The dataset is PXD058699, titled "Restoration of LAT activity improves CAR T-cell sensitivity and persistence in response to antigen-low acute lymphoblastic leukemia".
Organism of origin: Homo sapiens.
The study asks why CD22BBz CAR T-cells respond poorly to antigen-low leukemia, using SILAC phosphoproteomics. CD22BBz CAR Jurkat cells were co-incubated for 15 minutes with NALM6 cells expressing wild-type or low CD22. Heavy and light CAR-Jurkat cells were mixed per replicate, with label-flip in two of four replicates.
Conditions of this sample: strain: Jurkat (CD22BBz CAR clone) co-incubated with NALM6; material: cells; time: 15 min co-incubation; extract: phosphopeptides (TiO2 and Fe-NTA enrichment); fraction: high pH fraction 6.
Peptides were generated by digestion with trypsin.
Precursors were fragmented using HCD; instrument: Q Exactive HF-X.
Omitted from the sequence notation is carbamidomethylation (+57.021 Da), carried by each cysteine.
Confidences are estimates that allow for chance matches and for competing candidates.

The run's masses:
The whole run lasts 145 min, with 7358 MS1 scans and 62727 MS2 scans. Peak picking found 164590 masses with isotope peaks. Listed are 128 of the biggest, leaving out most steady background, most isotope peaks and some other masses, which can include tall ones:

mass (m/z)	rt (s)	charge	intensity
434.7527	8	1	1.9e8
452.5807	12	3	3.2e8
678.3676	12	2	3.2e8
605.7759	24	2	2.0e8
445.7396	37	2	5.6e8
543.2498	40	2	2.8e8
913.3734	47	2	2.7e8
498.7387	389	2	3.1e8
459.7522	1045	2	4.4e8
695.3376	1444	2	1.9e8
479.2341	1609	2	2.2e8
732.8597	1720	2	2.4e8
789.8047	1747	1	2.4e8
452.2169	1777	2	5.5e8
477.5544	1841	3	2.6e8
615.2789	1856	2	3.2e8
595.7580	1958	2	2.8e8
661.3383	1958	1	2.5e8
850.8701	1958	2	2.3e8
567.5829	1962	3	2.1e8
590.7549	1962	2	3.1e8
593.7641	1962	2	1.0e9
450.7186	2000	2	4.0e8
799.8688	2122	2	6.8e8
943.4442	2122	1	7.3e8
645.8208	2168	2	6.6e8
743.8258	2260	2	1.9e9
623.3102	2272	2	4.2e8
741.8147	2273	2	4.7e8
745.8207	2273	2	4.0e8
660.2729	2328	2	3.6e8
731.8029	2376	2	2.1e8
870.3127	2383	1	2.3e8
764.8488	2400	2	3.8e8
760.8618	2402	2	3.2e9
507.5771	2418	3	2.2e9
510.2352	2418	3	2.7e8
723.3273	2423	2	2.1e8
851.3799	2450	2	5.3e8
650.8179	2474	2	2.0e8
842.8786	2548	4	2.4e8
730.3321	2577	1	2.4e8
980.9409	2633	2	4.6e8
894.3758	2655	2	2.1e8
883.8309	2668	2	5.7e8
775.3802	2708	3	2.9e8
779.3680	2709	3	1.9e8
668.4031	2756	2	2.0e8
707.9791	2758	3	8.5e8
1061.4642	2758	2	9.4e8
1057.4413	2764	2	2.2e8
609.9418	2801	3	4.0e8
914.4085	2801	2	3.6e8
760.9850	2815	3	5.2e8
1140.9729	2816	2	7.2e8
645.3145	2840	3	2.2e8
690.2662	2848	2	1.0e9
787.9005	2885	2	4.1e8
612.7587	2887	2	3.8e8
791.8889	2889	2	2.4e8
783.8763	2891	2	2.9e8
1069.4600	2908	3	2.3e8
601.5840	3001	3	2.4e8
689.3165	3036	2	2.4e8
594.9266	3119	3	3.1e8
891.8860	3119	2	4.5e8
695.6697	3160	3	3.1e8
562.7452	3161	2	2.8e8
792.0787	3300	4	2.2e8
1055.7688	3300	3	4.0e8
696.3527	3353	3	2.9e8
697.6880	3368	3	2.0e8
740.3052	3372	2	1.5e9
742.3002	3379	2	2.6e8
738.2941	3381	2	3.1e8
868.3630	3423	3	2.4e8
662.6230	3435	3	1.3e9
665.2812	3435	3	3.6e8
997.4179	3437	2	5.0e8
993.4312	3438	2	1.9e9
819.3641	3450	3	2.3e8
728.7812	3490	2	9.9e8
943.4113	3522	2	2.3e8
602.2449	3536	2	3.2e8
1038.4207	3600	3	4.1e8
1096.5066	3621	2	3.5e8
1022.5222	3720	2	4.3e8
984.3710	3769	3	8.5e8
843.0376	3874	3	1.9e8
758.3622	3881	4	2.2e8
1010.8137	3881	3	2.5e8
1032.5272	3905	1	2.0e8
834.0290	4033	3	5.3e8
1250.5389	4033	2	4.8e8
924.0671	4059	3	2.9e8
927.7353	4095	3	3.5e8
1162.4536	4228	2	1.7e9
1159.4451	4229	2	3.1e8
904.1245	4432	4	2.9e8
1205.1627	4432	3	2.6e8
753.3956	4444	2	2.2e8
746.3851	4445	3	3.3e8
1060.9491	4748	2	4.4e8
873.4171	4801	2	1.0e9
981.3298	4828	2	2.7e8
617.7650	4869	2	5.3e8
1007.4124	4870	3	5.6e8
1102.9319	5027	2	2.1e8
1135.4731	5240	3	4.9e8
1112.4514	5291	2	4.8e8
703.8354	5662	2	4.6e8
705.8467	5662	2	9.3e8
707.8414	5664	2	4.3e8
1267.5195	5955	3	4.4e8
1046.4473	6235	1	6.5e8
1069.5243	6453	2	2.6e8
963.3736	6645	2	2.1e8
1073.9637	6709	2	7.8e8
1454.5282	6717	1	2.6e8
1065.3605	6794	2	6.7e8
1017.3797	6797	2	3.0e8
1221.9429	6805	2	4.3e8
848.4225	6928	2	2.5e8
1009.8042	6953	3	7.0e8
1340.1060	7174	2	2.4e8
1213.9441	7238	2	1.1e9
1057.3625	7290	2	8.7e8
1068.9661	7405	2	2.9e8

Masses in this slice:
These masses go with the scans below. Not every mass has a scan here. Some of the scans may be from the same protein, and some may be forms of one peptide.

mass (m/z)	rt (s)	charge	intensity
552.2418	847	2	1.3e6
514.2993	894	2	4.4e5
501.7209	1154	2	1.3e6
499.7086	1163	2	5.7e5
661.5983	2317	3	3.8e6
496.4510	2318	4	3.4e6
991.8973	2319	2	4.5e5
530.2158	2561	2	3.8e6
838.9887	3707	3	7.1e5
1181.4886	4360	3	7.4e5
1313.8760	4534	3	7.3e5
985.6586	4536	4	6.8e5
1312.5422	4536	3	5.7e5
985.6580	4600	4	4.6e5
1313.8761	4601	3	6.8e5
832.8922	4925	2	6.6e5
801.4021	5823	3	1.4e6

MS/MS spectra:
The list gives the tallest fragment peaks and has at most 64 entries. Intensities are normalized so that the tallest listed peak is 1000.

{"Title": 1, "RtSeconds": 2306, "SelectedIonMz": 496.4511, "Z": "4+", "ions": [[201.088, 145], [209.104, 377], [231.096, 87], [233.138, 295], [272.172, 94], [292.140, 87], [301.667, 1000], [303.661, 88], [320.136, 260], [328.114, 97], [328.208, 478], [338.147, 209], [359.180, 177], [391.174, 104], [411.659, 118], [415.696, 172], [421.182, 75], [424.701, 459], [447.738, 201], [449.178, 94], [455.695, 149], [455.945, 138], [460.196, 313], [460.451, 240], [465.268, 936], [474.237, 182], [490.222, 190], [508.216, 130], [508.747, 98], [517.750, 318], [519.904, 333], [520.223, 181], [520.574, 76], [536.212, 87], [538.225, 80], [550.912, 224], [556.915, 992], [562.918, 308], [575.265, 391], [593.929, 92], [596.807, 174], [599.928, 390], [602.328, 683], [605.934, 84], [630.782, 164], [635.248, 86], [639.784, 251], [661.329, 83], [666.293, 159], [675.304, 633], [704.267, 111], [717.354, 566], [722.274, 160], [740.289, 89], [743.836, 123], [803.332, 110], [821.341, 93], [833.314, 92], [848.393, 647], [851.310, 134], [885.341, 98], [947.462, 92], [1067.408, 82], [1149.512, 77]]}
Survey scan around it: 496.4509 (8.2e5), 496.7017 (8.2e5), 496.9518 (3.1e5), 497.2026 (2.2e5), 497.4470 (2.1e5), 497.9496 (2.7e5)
ID: S[+79.9663]EEAHAEDSVMDHHFR[+6.0201]
Est. probability: 0.99
Close rivals: n/a
Source protein: SERPINE1 mRNA-binding protein 1 (SERBP1, Q8NC51)
Matched peaks: y4(2+) 301.667, y3 465.268, y4 602.328, y6 848.393, y11(2+) 675.304, y5 717.354, y2 328.208, y6(2+) 424.701, y9(2+) 575.265, int(AH) 209.104, y13(3+) 519.904, y8(2+) 517.750, y14(3+) 562.918, y3(2+) 233.138, int(EAH-H2O) 320.136, y10(2+) 639.784, int(EAH) 338.147, y7(2+) 474.237, y5(2+) 359.180, y6-H2O(2+) 415.696, y10-H2O(2+) 630.782, y11-H2O(2+) 666.293, int(EA) 201.088, b8-H3PO4 851.310, y12(2+) 743.836, y8-H2O(2+) 508.747, b3-H3PO4 328.114, y7 947.462, b5-H3PO4 536.212, y15(3+) 605.934, y9 1149.512

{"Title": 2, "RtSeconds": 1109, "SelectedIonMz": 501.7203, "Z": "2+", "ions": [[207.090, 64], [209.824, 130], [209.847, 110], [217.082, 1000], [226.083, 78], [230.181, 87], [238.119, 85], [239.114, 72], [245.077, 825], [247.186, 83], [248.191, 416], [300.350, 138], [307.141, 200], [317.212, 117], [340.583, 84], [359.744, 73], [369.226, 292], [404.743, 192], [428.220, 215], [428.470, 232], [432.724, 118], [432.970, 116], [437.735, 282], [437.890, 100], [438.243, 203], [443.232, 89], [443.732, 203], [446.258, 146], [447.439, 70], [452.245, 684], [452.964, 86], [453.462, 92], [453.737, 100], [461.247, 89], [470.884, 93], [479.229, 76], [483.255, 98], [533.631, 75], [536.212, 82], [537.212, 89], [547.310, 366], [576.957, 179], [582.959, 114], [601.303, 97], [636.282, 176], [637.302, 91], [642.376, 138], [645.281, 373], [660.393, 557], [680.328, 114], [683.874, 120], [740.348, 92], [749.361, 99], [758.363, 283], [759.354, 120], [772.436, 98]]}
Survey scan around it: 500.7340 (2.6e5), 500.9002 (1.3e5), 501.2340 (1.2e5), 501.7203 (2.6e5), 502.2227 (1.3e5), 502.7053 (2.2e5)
ID: DELTES[+79.9663]PK[+4.0251]
Est. probability: 0.45
Close rivals: n/a
Source protein: SERPINE1 mRNA-binding protein 1 (SERBP1, Q8NC51), if the peptide is right
Matched peaks: a2 217.082, b2 245.077, y6-H3PO4 660.393, y2 248.191, y5 645.281, y5-H3PO4 547.310, y6 758.363, y4-H3PO4 446.258, y3-H3PO4 317.212, y6-H2O 740.348, y2-H2O 230.181

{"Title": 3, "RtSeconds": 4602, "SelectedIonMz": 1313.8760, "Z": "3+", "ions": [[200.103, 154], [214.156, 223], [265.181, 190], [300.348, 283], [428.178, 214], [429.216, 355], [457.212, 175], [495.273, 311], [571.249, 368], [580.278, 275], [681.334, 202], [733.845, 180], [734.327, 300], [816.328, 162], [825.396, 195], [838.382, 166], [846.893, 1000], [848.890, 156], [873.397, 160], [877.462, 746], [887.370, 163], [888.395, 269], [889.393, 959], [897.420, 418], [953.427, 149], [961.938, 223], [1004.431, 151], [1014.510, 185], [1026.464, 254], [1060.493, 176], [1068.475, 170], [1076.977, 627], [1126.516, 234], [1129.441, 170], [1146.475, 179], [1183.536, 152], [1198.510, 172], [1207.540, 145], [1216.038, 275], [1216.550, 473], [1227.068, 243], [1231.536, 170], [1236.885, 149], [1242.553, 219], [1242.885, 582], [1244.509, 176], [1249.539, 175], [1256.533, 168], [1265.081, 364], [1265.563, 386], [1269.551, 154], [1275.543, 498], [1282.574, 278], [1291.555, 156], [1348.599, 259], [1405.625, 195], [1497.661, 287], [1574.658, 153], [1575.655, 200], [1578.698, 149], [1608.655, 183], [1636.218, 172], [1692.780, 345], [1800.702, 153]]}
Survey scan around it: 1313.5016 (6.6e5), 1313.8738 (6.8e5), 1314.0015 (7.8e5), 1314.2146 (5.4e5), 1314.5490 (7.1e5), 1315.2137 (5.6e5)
ID: QIS[+79.9663]YNYS[+79.9663]DLDQSNVTEETPEGEEHHPVADTENK[+4.0251]
Est. probability: 0.65
Close rivals: QISY[+79.9663]NYS[+79.9663]DLDQSNVTEETPEGEEHHPVADTENK[+4.0251] (confidence 0.10); QIS[+79.9663]Y[+79.9663]NYSDLDQSNVTEETPEGEEHHPVADTENK[+4.0251] (confidence 0.05)
Source protein: SERPINE1 mRNA-binding protein 1 (SERBP1, Q8NC51), if the peptide is right
Matched peaks for the leading candidate: y15(2+) 846.893, y8 877.462, y19(2+) 1076.977, y16(2+) 897.420, y15 1692.780, y4 495.273, y23-NH3(2+) 1282.574, y16-H2O(2+) 888.395, y24(2+) 1348.599, y18(2+) 1026.464, y22(2+) 1227.068, y20(2+) 1126.516, y17(2+) 961.938, a2 214.156, y6 681.334, y2 265.181, y9 1014.510, y13(2+) 733.845, y19-NH3(2+) 1068.475, y15-NH3(2+) 838.382, y21(2+) 1183.536, y14-NH3 1578.698, y17-NH3(2+) 953.427

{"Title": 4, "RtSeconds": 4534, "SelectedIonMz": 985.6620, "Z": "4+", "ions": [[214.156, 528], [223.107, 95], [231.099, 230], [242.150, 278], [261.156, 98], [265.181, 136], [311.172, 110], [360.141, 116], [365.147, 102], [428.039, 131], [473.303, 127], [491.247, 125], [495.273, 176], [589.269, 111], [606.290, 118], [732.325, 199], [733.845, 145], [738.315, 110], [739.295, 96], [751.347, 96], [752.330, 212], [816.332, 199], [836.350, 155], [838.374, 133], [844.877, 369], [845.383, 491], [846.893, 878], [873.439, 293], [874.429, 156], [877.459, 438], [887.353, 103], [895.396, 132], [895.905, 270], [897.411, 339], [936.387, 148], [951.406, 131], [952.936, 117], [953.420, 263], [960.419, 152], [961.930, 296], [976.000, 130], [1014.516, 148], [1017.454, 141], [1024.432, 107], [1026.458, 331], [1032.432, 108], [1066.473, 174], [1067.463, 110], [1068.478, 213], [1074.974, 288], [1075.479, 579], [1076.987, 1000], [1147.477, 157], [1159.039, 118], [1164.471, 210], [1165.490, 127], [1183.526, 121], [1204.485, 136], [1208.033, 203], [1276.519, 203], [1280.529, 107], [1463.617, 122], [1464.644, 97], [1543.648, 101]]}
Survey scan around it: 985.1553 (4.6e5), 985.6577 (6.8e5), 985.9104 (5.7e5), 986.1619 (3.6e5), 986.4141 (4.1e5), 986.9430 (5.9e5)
ID: QISYNYS[+79.9663]DLDQS[+79.9663]NVTEETPEGEEHHPVADTENK[+4.0251]
Est. probability: 0.90
Close rivals: n/a
Source protein: SERPINE1 mRNA-binding protein 1 (SERBP1, Q8NC51)
Matched peaks: y19(2+) 1076.987, y15(2+) 846.893, a2 214.156, y8 877.459, y16(2+) 897.411, y18(2+) 1026.458, y17(2+) 961.930, b2 242.150, y17-NH3(2+) 953.420, int(TE) 231.099, y19-NH3(2+) 1068.478, b6-NH3 752.330, b9 1164.471, y4 495.273, b9-H3PO4 1066.473, y9 1014.516, y13(2+) 733.845, y18-H2O(2+) 1017.454, y2 265.181, y30(3+) 1204.485, b7-H3PO4 838.374, y21(2+) 1183.526, b5 606.290, y17-H2O(2+) 952.936, int(TEE) 360.141, b5-NH3 589.269, b3-H2O 311.172, int(SYN) 365.147, y20(3+) 751.347

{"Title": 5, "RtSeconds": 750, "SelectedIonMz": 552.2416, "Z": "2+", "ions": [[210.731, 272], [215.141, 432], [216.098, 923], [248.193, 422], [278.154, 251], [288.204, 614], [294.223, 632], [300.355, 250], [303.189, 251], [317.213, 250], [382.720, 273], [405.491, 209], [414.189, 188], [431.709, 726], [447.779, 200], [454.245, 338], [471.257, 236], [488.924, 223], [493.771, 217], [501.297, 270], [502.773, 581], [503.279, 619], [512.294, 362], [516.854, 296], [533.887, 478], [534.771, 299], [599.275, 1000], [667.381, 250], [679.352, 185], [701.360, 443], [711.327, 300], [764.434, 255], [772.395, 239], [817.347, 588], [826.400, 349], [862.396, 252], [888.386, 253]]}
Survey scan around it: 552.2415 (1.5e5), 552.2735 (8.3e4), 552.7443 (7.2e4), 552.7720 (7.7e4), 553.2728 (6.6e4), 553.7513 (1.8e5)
ID: SGAASMPSS[+79.9663]PK[+4.0251]
Est. probability: 0.60
Close rivals: n/a
Source protein: Pleckstrin homology-like domain family B member 2 (PHLDB2, Q86SQ0), if the peptide is right
Matched peaks: y5 599.275, b3 216.098, y7 817.347, y2 248.193, y5-H3PO4 501.297, y8 888.386, y3-H3PO4 317.213

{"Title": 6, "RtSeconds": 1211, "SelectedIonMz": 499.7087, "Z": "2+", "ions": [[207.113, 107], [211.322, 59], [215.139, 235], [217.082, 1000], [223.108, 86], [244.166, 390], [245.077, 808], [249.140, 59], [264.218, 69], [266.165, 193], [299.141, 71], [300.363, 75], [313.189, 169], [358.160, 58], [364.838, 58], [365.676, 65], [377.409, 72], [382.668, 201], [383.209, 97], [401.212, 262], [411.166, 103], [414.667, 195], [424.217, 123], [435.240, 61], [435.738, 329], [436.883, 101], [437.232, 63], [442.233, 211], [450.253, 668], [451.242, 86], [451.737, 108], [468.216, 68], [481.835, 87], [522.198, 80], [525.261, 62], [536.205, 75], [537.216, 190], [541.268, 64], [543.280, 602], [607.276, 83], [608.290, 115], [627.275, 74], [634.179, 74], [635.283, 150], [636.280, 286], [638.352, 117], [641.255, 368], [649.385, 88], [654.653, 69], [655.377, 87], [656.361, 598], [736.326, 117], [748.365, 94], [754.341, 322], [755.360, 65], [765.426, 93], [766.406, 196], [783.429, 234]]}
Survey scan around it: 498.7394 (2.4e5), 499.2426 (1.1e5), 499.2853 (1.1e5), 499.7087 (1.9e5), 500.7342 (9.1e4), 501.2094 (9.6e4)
ID: DELTES[+79.9663]PK
Est. probability: 0.99
Close rivals: n/a
Source protein: SERPINE1 mRNA-binding protein 1 (SERBP1, Q8NC51)
Matched peaks: a2 217.082, b2 245.077, y5-H3PO4 543.280, y6-H3PO4 656.361, y2 244.166, y5 641.255, y6 754.341, int(LT) 215.139, y4-H3PO4 442.233, y3-H3PO4 313.189, y6-H2O 736.326, y3 411.166, y4-H2O 522.198, b3 358.160

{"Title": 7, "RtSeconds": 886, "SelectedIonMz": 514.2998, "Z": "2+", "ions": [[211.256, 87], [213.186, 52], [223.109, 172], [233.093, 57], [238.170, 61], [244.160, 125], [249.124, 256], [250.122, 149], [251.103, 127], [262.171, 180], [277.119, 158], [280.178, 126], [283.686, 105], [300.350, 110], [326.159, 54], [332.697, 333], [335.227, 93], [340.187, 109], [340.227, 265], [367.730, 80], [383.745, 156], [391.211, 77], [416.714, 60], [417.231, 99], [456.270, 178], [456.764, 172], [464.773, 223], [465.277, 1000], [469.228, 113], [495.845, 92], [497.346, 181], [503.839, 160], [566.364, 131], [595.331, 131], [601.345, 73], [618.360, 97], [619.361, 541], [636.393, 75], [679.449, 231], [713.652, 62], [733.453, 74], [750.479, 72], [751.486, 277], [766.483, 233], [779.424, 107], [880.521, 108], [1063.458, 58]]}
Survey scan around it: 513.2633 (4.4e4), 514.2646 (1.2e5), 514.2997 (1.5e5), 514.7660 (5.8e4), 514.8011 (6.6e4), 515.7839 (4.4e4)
ID: FEK[+4.0251]PLEEK[+4.0251]
Est. probability: 0.99
Close rivals: n/a
Source protein: SERPINE1 mRNA-binding protein 1 (SERBP1, Q8NC51)
Matched peaks: y5 619.361, y6 751.486, a2 249.124, y2-H2O 262.171, b2 277.119, y2 280.178, int(PLEE) 469.228, int(PLE) 340.187, y7 880.521, y6-NH3(2+) 367.730, y3-H2O 391.211, y5-H2O 601.345

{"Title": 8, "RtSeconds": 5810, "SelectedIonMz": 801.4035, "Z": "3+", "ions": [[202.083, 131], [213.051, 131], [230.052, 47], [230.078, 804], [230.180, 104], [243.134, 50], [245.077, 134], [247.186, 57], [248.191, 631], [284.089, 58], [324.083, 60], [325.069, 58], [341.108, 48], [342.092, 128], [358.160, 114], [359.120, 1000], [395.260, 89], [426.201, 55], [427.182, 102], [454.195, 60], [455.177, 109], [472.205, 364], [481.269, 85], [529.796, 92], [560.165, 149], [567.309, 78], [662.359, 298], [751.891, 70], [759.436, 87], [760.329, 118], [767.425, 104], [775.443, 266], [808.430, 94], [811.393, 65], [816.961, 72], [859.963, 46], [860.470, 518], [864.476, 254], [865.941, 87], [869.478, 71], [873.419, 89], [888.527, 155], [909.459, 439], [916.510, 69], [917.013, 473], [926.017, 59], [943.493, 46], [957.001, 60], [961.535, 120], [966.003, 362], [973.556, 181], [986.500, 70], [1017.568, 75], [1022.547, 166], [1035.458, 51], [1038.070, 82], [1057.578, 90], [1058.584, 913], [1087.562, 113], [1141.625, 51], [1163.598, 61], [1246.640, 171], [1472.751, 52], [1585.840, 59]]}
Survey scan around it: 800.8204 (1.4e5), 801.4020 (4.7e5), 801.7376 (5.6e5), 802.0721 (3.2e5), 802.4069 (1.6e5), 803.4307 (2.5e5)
ID: NDELLSDLTR[+6.0201]T[+79.9663]PPPPSSTFPK[+4.0251]
Est. probability: 0.55
Close rivals: NDELLSDLT[+79.9663]R[+6.0201]TPPPPSSTFPK[+4.0251] (confidence 0.45)
Source protein: Pleckstrin homology-like domain family B member 2 (PHLDB2, Q86SQ0)
Matched peaks for the leading candidate: b3 359.120, y10 1058.584, b2 230.078, y2 248.191, y16-H3PO4(2+) 860.470, y17-H3PO4(2+) 917.013, y16(2+) 909.459, b4 472.205, y17(2+) 966.003, y8 864.476, y18-H3PO4(2+) 973.556, b11-H3PO4 1246.640, y18(2+) 1022.547, int(DE) 245.077, b2-NH3 213.051, a2 202.083, b3-NH3 342.092, y9 961.535, int(DEL) 358.160, b4-NH3 455.177, y2-H2O 230.180, y7 767.425, y14(2+) 808.430, y10(2+) 529.796, y3 395.260, y14-H3PO4(2+) 759.436, y15(2+) 865.941, y9(2+) 481.269, y19-H3PO4(2+) 1038.070, y15-H3PO4(2+) 816.961, y13(2+) 751.891, b10 1163.598, b4-H2O 454.195, y17-H2O(2+) 957.001, y11-H3PO4 1141.625, int(EL) 243.134, b3-H2O 341.108

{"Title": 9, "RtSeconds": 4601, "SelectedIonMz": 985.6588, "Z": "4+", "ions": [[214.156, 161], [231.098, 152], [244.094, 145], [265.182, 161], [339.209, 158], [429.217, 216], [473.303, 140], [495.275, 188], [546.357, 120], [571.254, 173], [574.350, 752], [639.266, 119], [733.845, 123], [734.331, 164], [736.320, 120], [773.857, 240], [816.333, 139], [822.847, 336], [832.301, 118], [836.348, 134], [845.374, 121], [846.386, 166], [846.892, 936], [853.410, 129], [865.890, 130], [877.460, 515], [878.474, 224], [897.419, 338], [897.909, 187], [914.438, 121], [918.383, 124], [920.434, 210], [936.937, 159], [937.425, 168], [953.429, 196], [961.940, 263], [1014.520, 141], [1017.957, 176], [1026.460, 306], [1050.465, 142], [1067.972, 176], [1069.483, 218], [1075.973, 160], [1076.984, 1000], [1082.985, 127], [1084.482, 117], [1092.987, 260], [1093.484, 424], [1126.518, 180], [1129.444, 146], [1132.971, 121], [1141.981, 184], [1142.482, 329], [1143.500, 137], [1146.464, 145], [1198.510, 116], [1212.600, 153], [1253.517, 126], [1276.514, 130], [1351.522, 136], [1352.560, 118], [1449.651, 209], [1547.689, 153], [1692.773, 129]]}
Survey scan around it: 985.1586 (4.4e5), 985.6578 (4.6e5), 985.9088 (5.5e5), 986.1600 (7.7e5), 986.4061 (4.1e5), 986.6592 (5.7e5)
ID: QIS[+79.9663]YNYS[+79.9663]DLDQSNVTEETPEGEEHHPVADTENK[+4.0251]
Est. probability: 0.35
Close rivals: QIS[+79.9663]YNYSDLDQS[+79.9663]NVTEETPEGEEHHPVADTENK[+4.0251] (confidence 0.20); QISY[+79.9663]NYS[+79.9663]DLDQSNVTEETPEGEEHHPVADTENK[+4.0251] (confidence 0.15); QISY[+79.9663]NYSDLDQS[+79.9663]NVTEETPEGEEHHPVADTENK[+4.0251] (confidence 0.05)
Source protein: SERPINE1 mRNA-binding protein 1 (SERBP1, Q8NC51), if the peptide is right
Matched peaks for the leading candidate: y19(2+) 1076.984, y15(2+) 846.892, y8 877.460, y16(2+) 897.419, y18(2+) 1026.460, y17(2+) 961.940, y13-NH3 1449.651, y17-NH3(2+) 953.429, y4 495.275, y20(2+) 1126.518, y19-H2O(2+) 1067.972, a2 214.156, y2 265.182, int(TE) 231.098, int(DQ) 244.094, y9 1014.520, y15 1692.773, y13(2+) 733.845, b6-NH3 832.301

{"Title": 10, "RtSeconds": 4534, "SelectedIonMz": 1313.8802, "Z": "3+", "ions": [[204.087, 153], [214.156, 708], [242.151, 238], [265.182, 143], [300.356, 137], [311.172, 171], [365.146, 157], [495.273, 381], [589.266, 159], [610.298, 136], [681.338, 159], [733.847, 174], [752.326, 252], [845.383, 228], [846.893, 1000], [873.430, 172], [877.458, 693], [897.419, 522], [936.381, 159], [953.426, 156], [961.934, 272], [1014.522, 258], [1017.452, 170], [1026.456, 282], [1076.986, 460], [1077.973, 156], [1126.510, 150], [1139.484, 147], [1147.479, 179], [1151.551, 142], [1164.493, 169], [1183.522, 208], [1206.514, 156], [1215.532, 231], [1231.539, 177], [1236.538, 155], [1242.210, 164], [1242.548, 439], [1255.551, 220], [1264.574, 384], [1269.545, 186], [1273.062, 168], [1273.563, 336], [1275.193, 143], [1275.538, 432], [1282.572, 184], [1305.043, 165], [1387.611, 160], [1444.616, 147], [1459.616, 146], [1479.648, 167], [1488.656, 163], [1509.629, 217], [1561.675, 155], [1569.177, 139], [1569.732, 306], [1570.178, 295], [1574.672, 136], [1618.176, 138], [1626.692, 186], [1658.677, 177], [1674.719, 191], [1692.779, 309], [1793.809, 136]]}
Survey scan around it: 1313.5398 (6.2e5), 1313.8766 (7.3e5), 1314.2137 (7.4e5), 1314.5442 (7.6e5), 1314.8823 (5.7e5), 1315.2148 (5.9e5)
Same neutral mass as scan 4, at another charge and at about the same time. Shared peaks include scan 4's y8, y9, y13(2+), y15(2+), y16(2+), y17(2+), y18(2+) and y19(2+).
ID: QISYNYS[+79.9663]DLDQS[+79.9663]NVTEETPEGEEHHPVADTENK[+4.0251]
Est. probability: 0.70
Close rivals: QIS[+79.9663]YNYS[+79.9663]DLDQSNVTEETPEGEEHHPVADTENK[+4.0251] (confidence 0.05)
Source protein: SERPINE1 mRNA-binding protein 1 (SERBP1, Q8NC51), if the peptide is right
Matched peaks for the leading candidate: y15(2+) 846.893, a2 214.156, y8 877.458, y16(2+) 897.419, y19(2+) 1076.986, y4 495.273, y15 1692.779, y18(2+) 1026.456, y17(2+) 961.934, y9 1014.522, b6-NH3 752.326, b2 242.151, y28-H2O(2+) 1658.677, y13(2+) 733.847, b3-H2O 311.172, y18-H2O(2+) 1017.452, y6 681.338, b5-NH3 589.266, int(SYN) 365.146, y17-NH3(2+) 953.426, y20(2+) 1126.510, y2 265.182, y16 1793.809, y5 610.298

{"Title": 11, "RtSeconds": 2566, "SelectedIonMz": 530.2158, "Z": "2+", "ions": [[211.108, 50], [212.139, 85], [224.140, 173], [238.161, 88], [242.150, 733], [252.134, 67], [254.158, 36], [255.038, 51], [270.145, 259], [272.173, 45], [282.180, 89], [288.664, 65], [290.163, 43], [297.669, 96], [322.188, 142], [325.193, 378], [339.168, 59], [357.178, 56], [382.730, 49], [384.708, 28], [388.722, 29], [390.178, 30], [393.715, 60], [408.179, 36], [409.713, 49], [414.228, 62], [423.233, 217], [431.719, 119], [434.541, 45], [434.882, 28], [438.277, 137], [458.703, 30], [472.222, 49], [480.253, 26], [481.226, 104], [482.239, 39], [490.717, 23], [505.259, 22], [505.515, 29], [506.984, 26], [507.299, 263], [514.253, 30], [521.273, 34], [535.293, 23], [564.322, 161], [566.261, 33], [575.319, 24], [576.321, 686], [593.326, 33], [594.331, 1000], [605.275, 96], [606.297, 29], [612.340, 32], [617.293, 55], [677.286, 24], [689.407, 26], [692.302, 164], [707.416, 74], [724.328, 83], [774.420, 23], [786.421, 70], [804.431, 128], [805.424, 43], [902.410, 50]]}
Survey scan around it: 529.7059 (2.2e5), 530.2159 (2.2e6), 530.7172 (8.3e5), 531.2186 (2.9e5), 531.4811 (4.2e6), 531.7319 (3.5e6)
ID: S[+79.9663]SISS[+79.9663]ISGR[+6.0201]
Est. probability: 0.50
Close rivals: SS[+79.9663]ISS[+79.9663]ISGR[+6.0201] (confidence 0.45)
Source protein: Pleckstrin homology-like domain family B member 2 (PHLDB2, Q86SQ0)
Matched peaks for the leading candidate: y6-H3PO4 594.331, y3 325.193, y5-H3PO4 507.299, b3-H3PO4 270.145, y6 692.302, y4 438.277, prec-H3PO4(2+) 481.226, y6-H3PO4(2+) 297.669, y5 605.275, y2 238.161, y7-H3PO4 707.416, b4-H3PO4 357.178, b2 255.038

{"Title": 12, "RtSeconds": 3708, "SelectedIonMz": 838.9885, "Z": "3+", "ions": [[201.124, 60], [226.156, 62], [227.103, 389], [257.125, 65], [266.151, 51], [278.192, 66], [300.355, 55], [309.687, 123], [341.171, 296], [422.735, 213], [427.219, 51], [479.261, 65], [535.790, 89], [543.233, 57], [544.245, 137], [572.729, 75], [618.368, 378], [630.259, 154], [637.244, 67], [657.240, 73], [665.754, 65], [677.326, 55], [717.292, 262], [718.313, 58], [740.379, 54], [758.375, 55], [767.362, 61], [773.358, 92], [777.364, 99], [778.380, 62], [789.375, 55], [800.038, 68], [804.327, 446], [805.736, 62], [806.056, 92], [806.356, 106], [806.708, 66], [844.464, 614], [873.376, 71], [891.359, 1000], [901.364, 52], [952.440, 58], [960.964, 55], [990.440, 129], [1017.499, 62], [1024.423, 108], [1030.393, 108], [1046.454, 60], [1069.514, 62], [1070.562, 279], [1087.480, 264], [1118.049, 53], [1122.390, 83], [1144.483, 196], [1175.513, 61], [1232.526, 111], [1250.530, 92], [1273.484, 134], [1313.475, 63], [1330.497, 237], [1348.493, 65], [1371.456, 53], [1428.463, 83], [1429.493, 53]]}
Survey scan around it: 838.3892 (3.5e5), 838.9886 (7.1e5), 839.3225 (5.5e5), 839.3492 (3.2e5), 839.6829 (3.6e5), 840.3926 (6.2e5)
ID: DLLHS[+79.9663]EGS[+79.9663]ENEGPVSSSSSDCR[+6.0201]
Est. probability: 0.99
Close rivals: n/a
Source protein: Serine/threonine-protein phosphatase 4 regulatory subunit 2 (PPP4R2, Q9NY27)
Matched peaks: y8 891.359, y7 804.327, y2 341.171, y10 1087.480, y6 717.292, b12-H3PO4 1330.497, y11 1144.483, y5 630.259, y10(2+) 544.245, b11-H3PO4 1273.484, y9 990.440, b19(2+) 1030.393, b12 1428.463, b10-H3PO4(2+) 572.729, b11-H3PO4(2+) 637.244, b4 479.261, b12-H3PO4(2+) 665.754, a2 201.124, y4 543.233, b6-H3PO4 677.326, b11 1371.456

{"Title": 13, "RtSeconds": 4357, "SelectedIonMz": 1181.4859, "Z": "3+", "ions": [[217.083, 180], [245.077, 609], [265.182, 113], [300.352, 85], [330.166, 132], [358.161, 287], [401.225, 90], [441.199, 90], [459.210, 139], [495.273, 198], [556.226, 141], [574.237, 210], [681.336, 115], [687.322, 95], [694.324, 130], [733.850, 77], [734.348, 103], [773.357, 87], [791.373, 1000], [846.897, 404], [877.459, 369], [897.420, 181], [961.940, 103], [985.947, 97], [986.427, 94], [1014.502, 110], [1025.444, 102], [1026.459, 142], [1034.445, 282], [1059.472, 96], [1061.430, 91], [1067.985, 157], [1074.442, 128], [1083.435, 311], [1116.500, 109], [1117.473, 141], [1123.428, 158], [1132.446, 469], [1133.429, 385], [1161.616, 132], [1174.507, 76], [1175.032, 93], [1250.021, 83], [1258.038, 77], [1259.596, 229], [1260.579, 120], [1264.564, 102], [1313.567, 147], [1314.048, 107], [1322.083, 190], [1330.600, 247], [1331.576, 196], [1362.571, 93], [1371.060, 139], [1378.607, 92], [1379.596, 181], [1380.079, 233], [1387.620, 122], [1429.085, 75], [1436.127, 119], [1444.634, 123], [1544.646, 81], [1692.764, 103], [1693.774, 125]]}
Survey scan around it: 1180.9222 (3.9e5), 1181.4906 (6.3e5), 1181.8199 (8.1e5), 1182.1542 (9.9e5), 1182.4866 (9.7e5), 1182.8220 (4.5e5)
ID: DELTDLDQS[+79.9663]NVT[+79.9663]EETPEGEEHHPVADTENK[+4.0251]
Est. probability: 0.98
Close rivals: n/a
Source protein: a variant or close relative of SERPINE1 mRNA-binding protein 1 (SERBP1, Q8NC51)
Matched peaks: b2 245.077, y15(2+) 846.897, y8 877.459, b3 358.161, b5 574.237, y4 495.273, y24-H3PO4(2+) 1379.596, y16(2+) 897.420, a2 217.083, y19-H3PO4(2+) 1067.985, y18(2+) 1026.459, b5-H2O 556.226, b4 459.210, y23(2+) 1371.060, a3 330.166, y15 isotope 1693.774, y25-H3PO4(2+) 1436.127, y6 681.336, y2 265.182, y15 1692.764, y13(2+) isotope 734.348, y17(2+) 961.940, b6 687.322, b4-H2O 441.199, y13(2+) 733.850, y22-H3PO4(2+) 1258.038

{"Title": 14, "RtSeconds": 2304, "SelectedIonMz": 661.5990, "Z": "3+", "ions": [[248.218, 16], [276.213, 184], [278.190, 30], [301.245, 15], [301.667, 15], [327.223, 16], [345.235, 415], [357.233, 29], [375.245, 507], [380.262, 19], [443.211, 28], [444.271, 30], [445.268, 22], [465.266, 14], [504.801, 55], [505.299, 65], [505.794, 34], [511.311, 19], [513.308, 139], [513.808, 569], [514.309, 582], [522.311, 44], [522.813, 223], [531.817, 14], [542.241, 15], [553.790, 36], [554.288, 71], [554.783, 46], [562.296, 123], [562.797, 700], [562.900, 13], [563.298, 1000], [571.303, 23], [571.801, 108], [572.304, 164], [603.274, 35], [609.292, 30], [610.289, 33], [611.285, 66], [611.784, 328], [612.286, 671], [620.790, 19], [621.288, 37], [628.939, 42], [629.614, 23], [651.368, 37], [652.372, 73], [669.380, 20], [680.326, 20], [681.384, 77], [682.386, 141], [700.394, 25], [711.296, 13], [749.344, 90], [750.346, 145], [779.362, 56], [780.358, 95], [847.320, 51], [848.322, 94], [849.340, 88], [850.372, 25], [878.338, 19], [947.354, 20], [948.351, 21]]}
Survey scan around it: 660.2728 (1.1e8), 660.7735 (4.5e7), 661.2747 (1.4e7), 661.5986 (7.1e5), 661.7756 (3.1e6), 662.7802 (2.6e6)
ID: none found

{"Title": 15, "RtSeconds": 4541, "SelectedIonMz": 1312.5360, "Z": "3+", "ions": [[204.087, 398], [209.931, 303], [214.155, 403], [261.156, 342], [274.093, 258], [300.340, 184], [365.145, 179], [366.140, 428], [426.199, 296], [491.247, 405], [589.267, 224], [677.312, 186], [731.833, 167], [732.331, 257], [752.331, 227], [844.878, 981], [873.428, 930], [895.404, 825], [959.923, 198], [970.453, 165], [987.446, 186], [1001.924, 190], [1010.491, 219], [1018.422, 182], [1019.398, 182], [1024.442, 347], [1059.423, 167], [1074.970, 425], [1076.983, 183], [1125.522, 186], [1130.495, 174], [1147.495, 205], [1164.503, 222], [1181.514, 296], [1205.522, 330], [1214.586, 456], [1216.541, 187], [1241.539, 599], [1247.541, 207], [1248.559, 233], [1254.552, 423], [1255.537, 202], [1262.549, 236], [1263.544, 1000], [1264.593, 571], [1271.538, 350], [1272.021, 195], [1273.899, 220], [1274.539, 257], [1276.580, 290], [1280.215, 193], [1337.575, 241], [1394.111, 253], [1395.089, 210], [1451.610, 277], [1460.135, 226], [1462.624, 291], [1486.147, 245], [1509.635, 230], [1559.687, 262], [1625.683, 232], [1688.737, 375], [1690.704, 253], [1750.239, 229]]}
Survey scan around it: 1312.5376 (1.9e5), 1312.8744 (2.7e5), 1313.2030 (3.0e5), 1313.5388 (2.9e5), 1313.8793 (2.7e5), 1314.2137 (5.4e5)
Relative to scan 4, the neutral mass is about 4.03 Da lighter. Shifted by that mass, divided by the ion's charge: scan 4's y2 to 261.156, y4 to 491.247, y8 to 873.428, y9 to 1010.491, y13(2+) to 731.833.
ID: QISYNYS[+79.9663]DLDQS[+79.9663]NVTEETPEGEEHHPVADTENK
Est. probability: 0.70
Close rivals: QIS[+79.9663]YNYSDLDQS[+79.9663]NVTEETPEGEEHHPVADTENK (confidence 0.10); QISYNYS[+79.9663]DLDQSNVT[+79.9663]EETPEGEEHHPVADTENK (confidence 0.10)
Source protein: SERPINE1 mRNA-binding protein 1 (SERBP1, Q8NC51)
Matched peaks for the leading candidate: y15(2+) 844.878, y8 873.428, y16(2+) 895.404, y19(2+) 1074.970, y4 491.247, a2 214.155, y15 1688.737, y18(2+) 1024.442, y2 261.156, y21(2+) 1181.514, y11 1276.580, y13(2+) isotope 732.331, y25-H3PO4(2+) 1394.111, y24-H3PO4(2+) 1337.575, b6-NH3 752.331, b5-NH3 589.267, y9 1010.491, y17(2+) 959.923, y6 677.312, int(SYN) 365.145, y13(2+) 731.833

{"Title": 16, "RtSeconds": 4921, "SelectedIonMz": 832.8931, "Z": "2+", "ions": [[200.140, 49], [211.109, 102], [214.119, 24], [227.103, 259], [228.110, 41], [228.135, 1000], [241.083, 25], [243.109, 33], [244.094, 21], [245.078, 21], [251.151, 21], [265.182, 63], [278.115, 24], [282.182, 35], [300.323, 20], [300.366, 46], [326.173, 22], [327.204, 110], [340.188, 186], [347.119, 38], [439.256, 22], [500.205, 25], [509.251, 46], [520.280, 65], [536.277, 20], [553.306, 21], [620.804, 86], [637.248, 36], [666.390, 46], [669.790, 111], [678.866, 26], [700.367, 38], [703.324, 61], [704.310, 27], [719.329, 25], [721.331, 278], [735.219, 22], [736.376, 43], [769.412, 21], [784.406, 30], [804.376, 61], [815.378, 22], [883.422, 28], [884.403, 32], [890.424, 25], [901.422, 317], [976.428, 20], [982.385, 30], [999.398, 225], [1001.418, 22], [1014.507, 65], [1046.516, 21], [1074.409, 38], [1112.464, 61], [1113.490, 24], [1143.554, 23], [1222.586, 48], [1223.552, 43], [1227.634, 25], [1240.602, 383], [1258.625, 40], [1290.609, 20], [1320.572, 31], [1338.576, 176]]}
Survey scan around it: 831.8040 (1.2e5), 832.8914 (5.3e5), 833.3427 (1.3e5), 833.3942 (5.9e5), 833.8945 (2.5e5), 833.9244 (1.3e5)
ID: INVPELPT[+79.9663]PDEDNK[+4.0251]
Est. probability: 0.99
Close rivals: n/a
Source protein: Centromere/kinetochore protein zw10 homolog (ZW10, O43264)
Matched peaks: b2 228.135, y11-H3PO4 1240.602, y8-H3PO4 901.422, y6 721.331, int(PE) 227.103, y8 999.398, int(PEL) 340.188, y11 1338.576, y11(2+) 669.790, b3 327.204, b2-NH3 211.109, y11-H3PO4(2+) 620.804, y9-H3PO4 1014.507, y2 265.182, y6-H2O 703.324, y7-H3PO4 804.376, y9 1112.464, a2 200.140, b6 666.390, y4 509.251, y11-H2O 1320.572, y8-NH3 982.385, y6-NH3 704.310, y12(2+) 719.329, y8(2+) 500.205, int(NV) 214.119, y10-H3PO4 1143.554, int(VPEL) 439.256, int(PT[+79.9663]PDED) 735.219, int(VPE) 326.173, b5 553.306, int(DE) 245.078, b5-NH3 536.277

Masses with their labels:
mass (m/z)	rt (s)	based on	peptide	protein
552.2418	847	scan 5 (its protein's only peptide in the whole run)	SGAASMPSS[+79.9663]PK[+4.0251] (uncertain)	PHLDB2, if the peptide is right (rests on one peptide)
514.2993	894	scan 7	FEK[+4.0251]PLEEK[+4.0251]	SERBP1
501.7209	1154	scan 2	DELTES[+79.9663]PK[+4.0251] (only a guess)	SERBP1, if the peptide is right
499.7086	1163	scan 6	DELTES[+79.9663]PK	SERBP1
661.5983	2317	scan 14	no label	-
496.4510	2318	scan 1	S[+79.9663]EEAHAEDSVMDHHFR[+6.0201]	SERBP1
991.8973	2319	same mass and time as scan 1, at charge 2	S[+79.9663]EEAHAEDSVMDHHFR[+6.0201]	SERBP1
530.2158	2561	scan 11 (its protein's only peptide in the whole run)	S[+79.9663]SISS[+79.9663]ISGR[+6.0201] (site uncertain)	PHLDB2 (rests on one peptide)
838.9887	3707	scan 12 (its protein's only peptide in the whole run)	DLLHS[+79.9663]EGS[+79.9663]ENEGPVSSSSSDCR[+6.0201]	PPP4R2 (rests on one peptide)
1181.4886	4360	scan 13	DELTDLDQS[+79.9663]NVT[+79.9663]EETPEGEEHHPVADTENK[+4.0251]	a variant or close relative of SERBP1
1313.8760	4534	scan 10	QISYNYS[+79.9663]DLDQS[+79.9663]NVTEETPEGEEHHPVADTENK[+4.0251] (uncertain)	SERBP1, if the peptide is right
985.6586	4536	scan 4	QISYNYS[+79.9663]DLDQS[+79.9663]NVTEETPEGEEHHPVADTENK[+4.0251]	SERBP1
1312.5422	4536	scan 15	QISYNYS[+79.9663]DLDQS[+79.9663]NVTEETPEGEEHHPVADTENK (site uncertain)	SERBP1
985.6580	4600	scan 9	QIS[+79.9663]YNYS[+79.9663]DLDQSNVTEETPEGEEHHPVADTENK[+4.0251] (only a guess)	SERBP1, if the peptide is right
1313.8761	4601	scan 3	QIS[+79.9663]YNYS[+79.9663]DLDQSNVTEETPEGEEHHPVADTENK[+4.0251] (uncertain)	SERBP1, if the peptide is right
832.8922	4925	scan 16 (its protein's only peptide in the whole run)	INVPELPT[+79.9663]PDEDNK[+4.0251]	ZW10 (rests on one peptide)
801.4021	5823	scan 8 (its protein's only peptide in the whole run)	NDELLSDLTR[+6.0201]T[+79.9663]PPPPSSTFPK[+4.0251] (site uncertain)	PHLDB2 (rests on one peptide)

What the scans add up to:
- Scans 1, 4, 6, 7, 13 and 15: 5 peptides of SERPINE1 mRNA-binding protein 1 (SERBP1, Q8NC51) or of its close relatives. Scans 2, 3, 9 and 10 may belong here too.
- Scans 8 and 11: 2 peptides of Pleckstrin homology-like domain family B member 2 (PHLDB2, Q86SQ0). These scans cover residues 414-422 and 540-560 of its 1253 residues. Scan 5 may belong here too.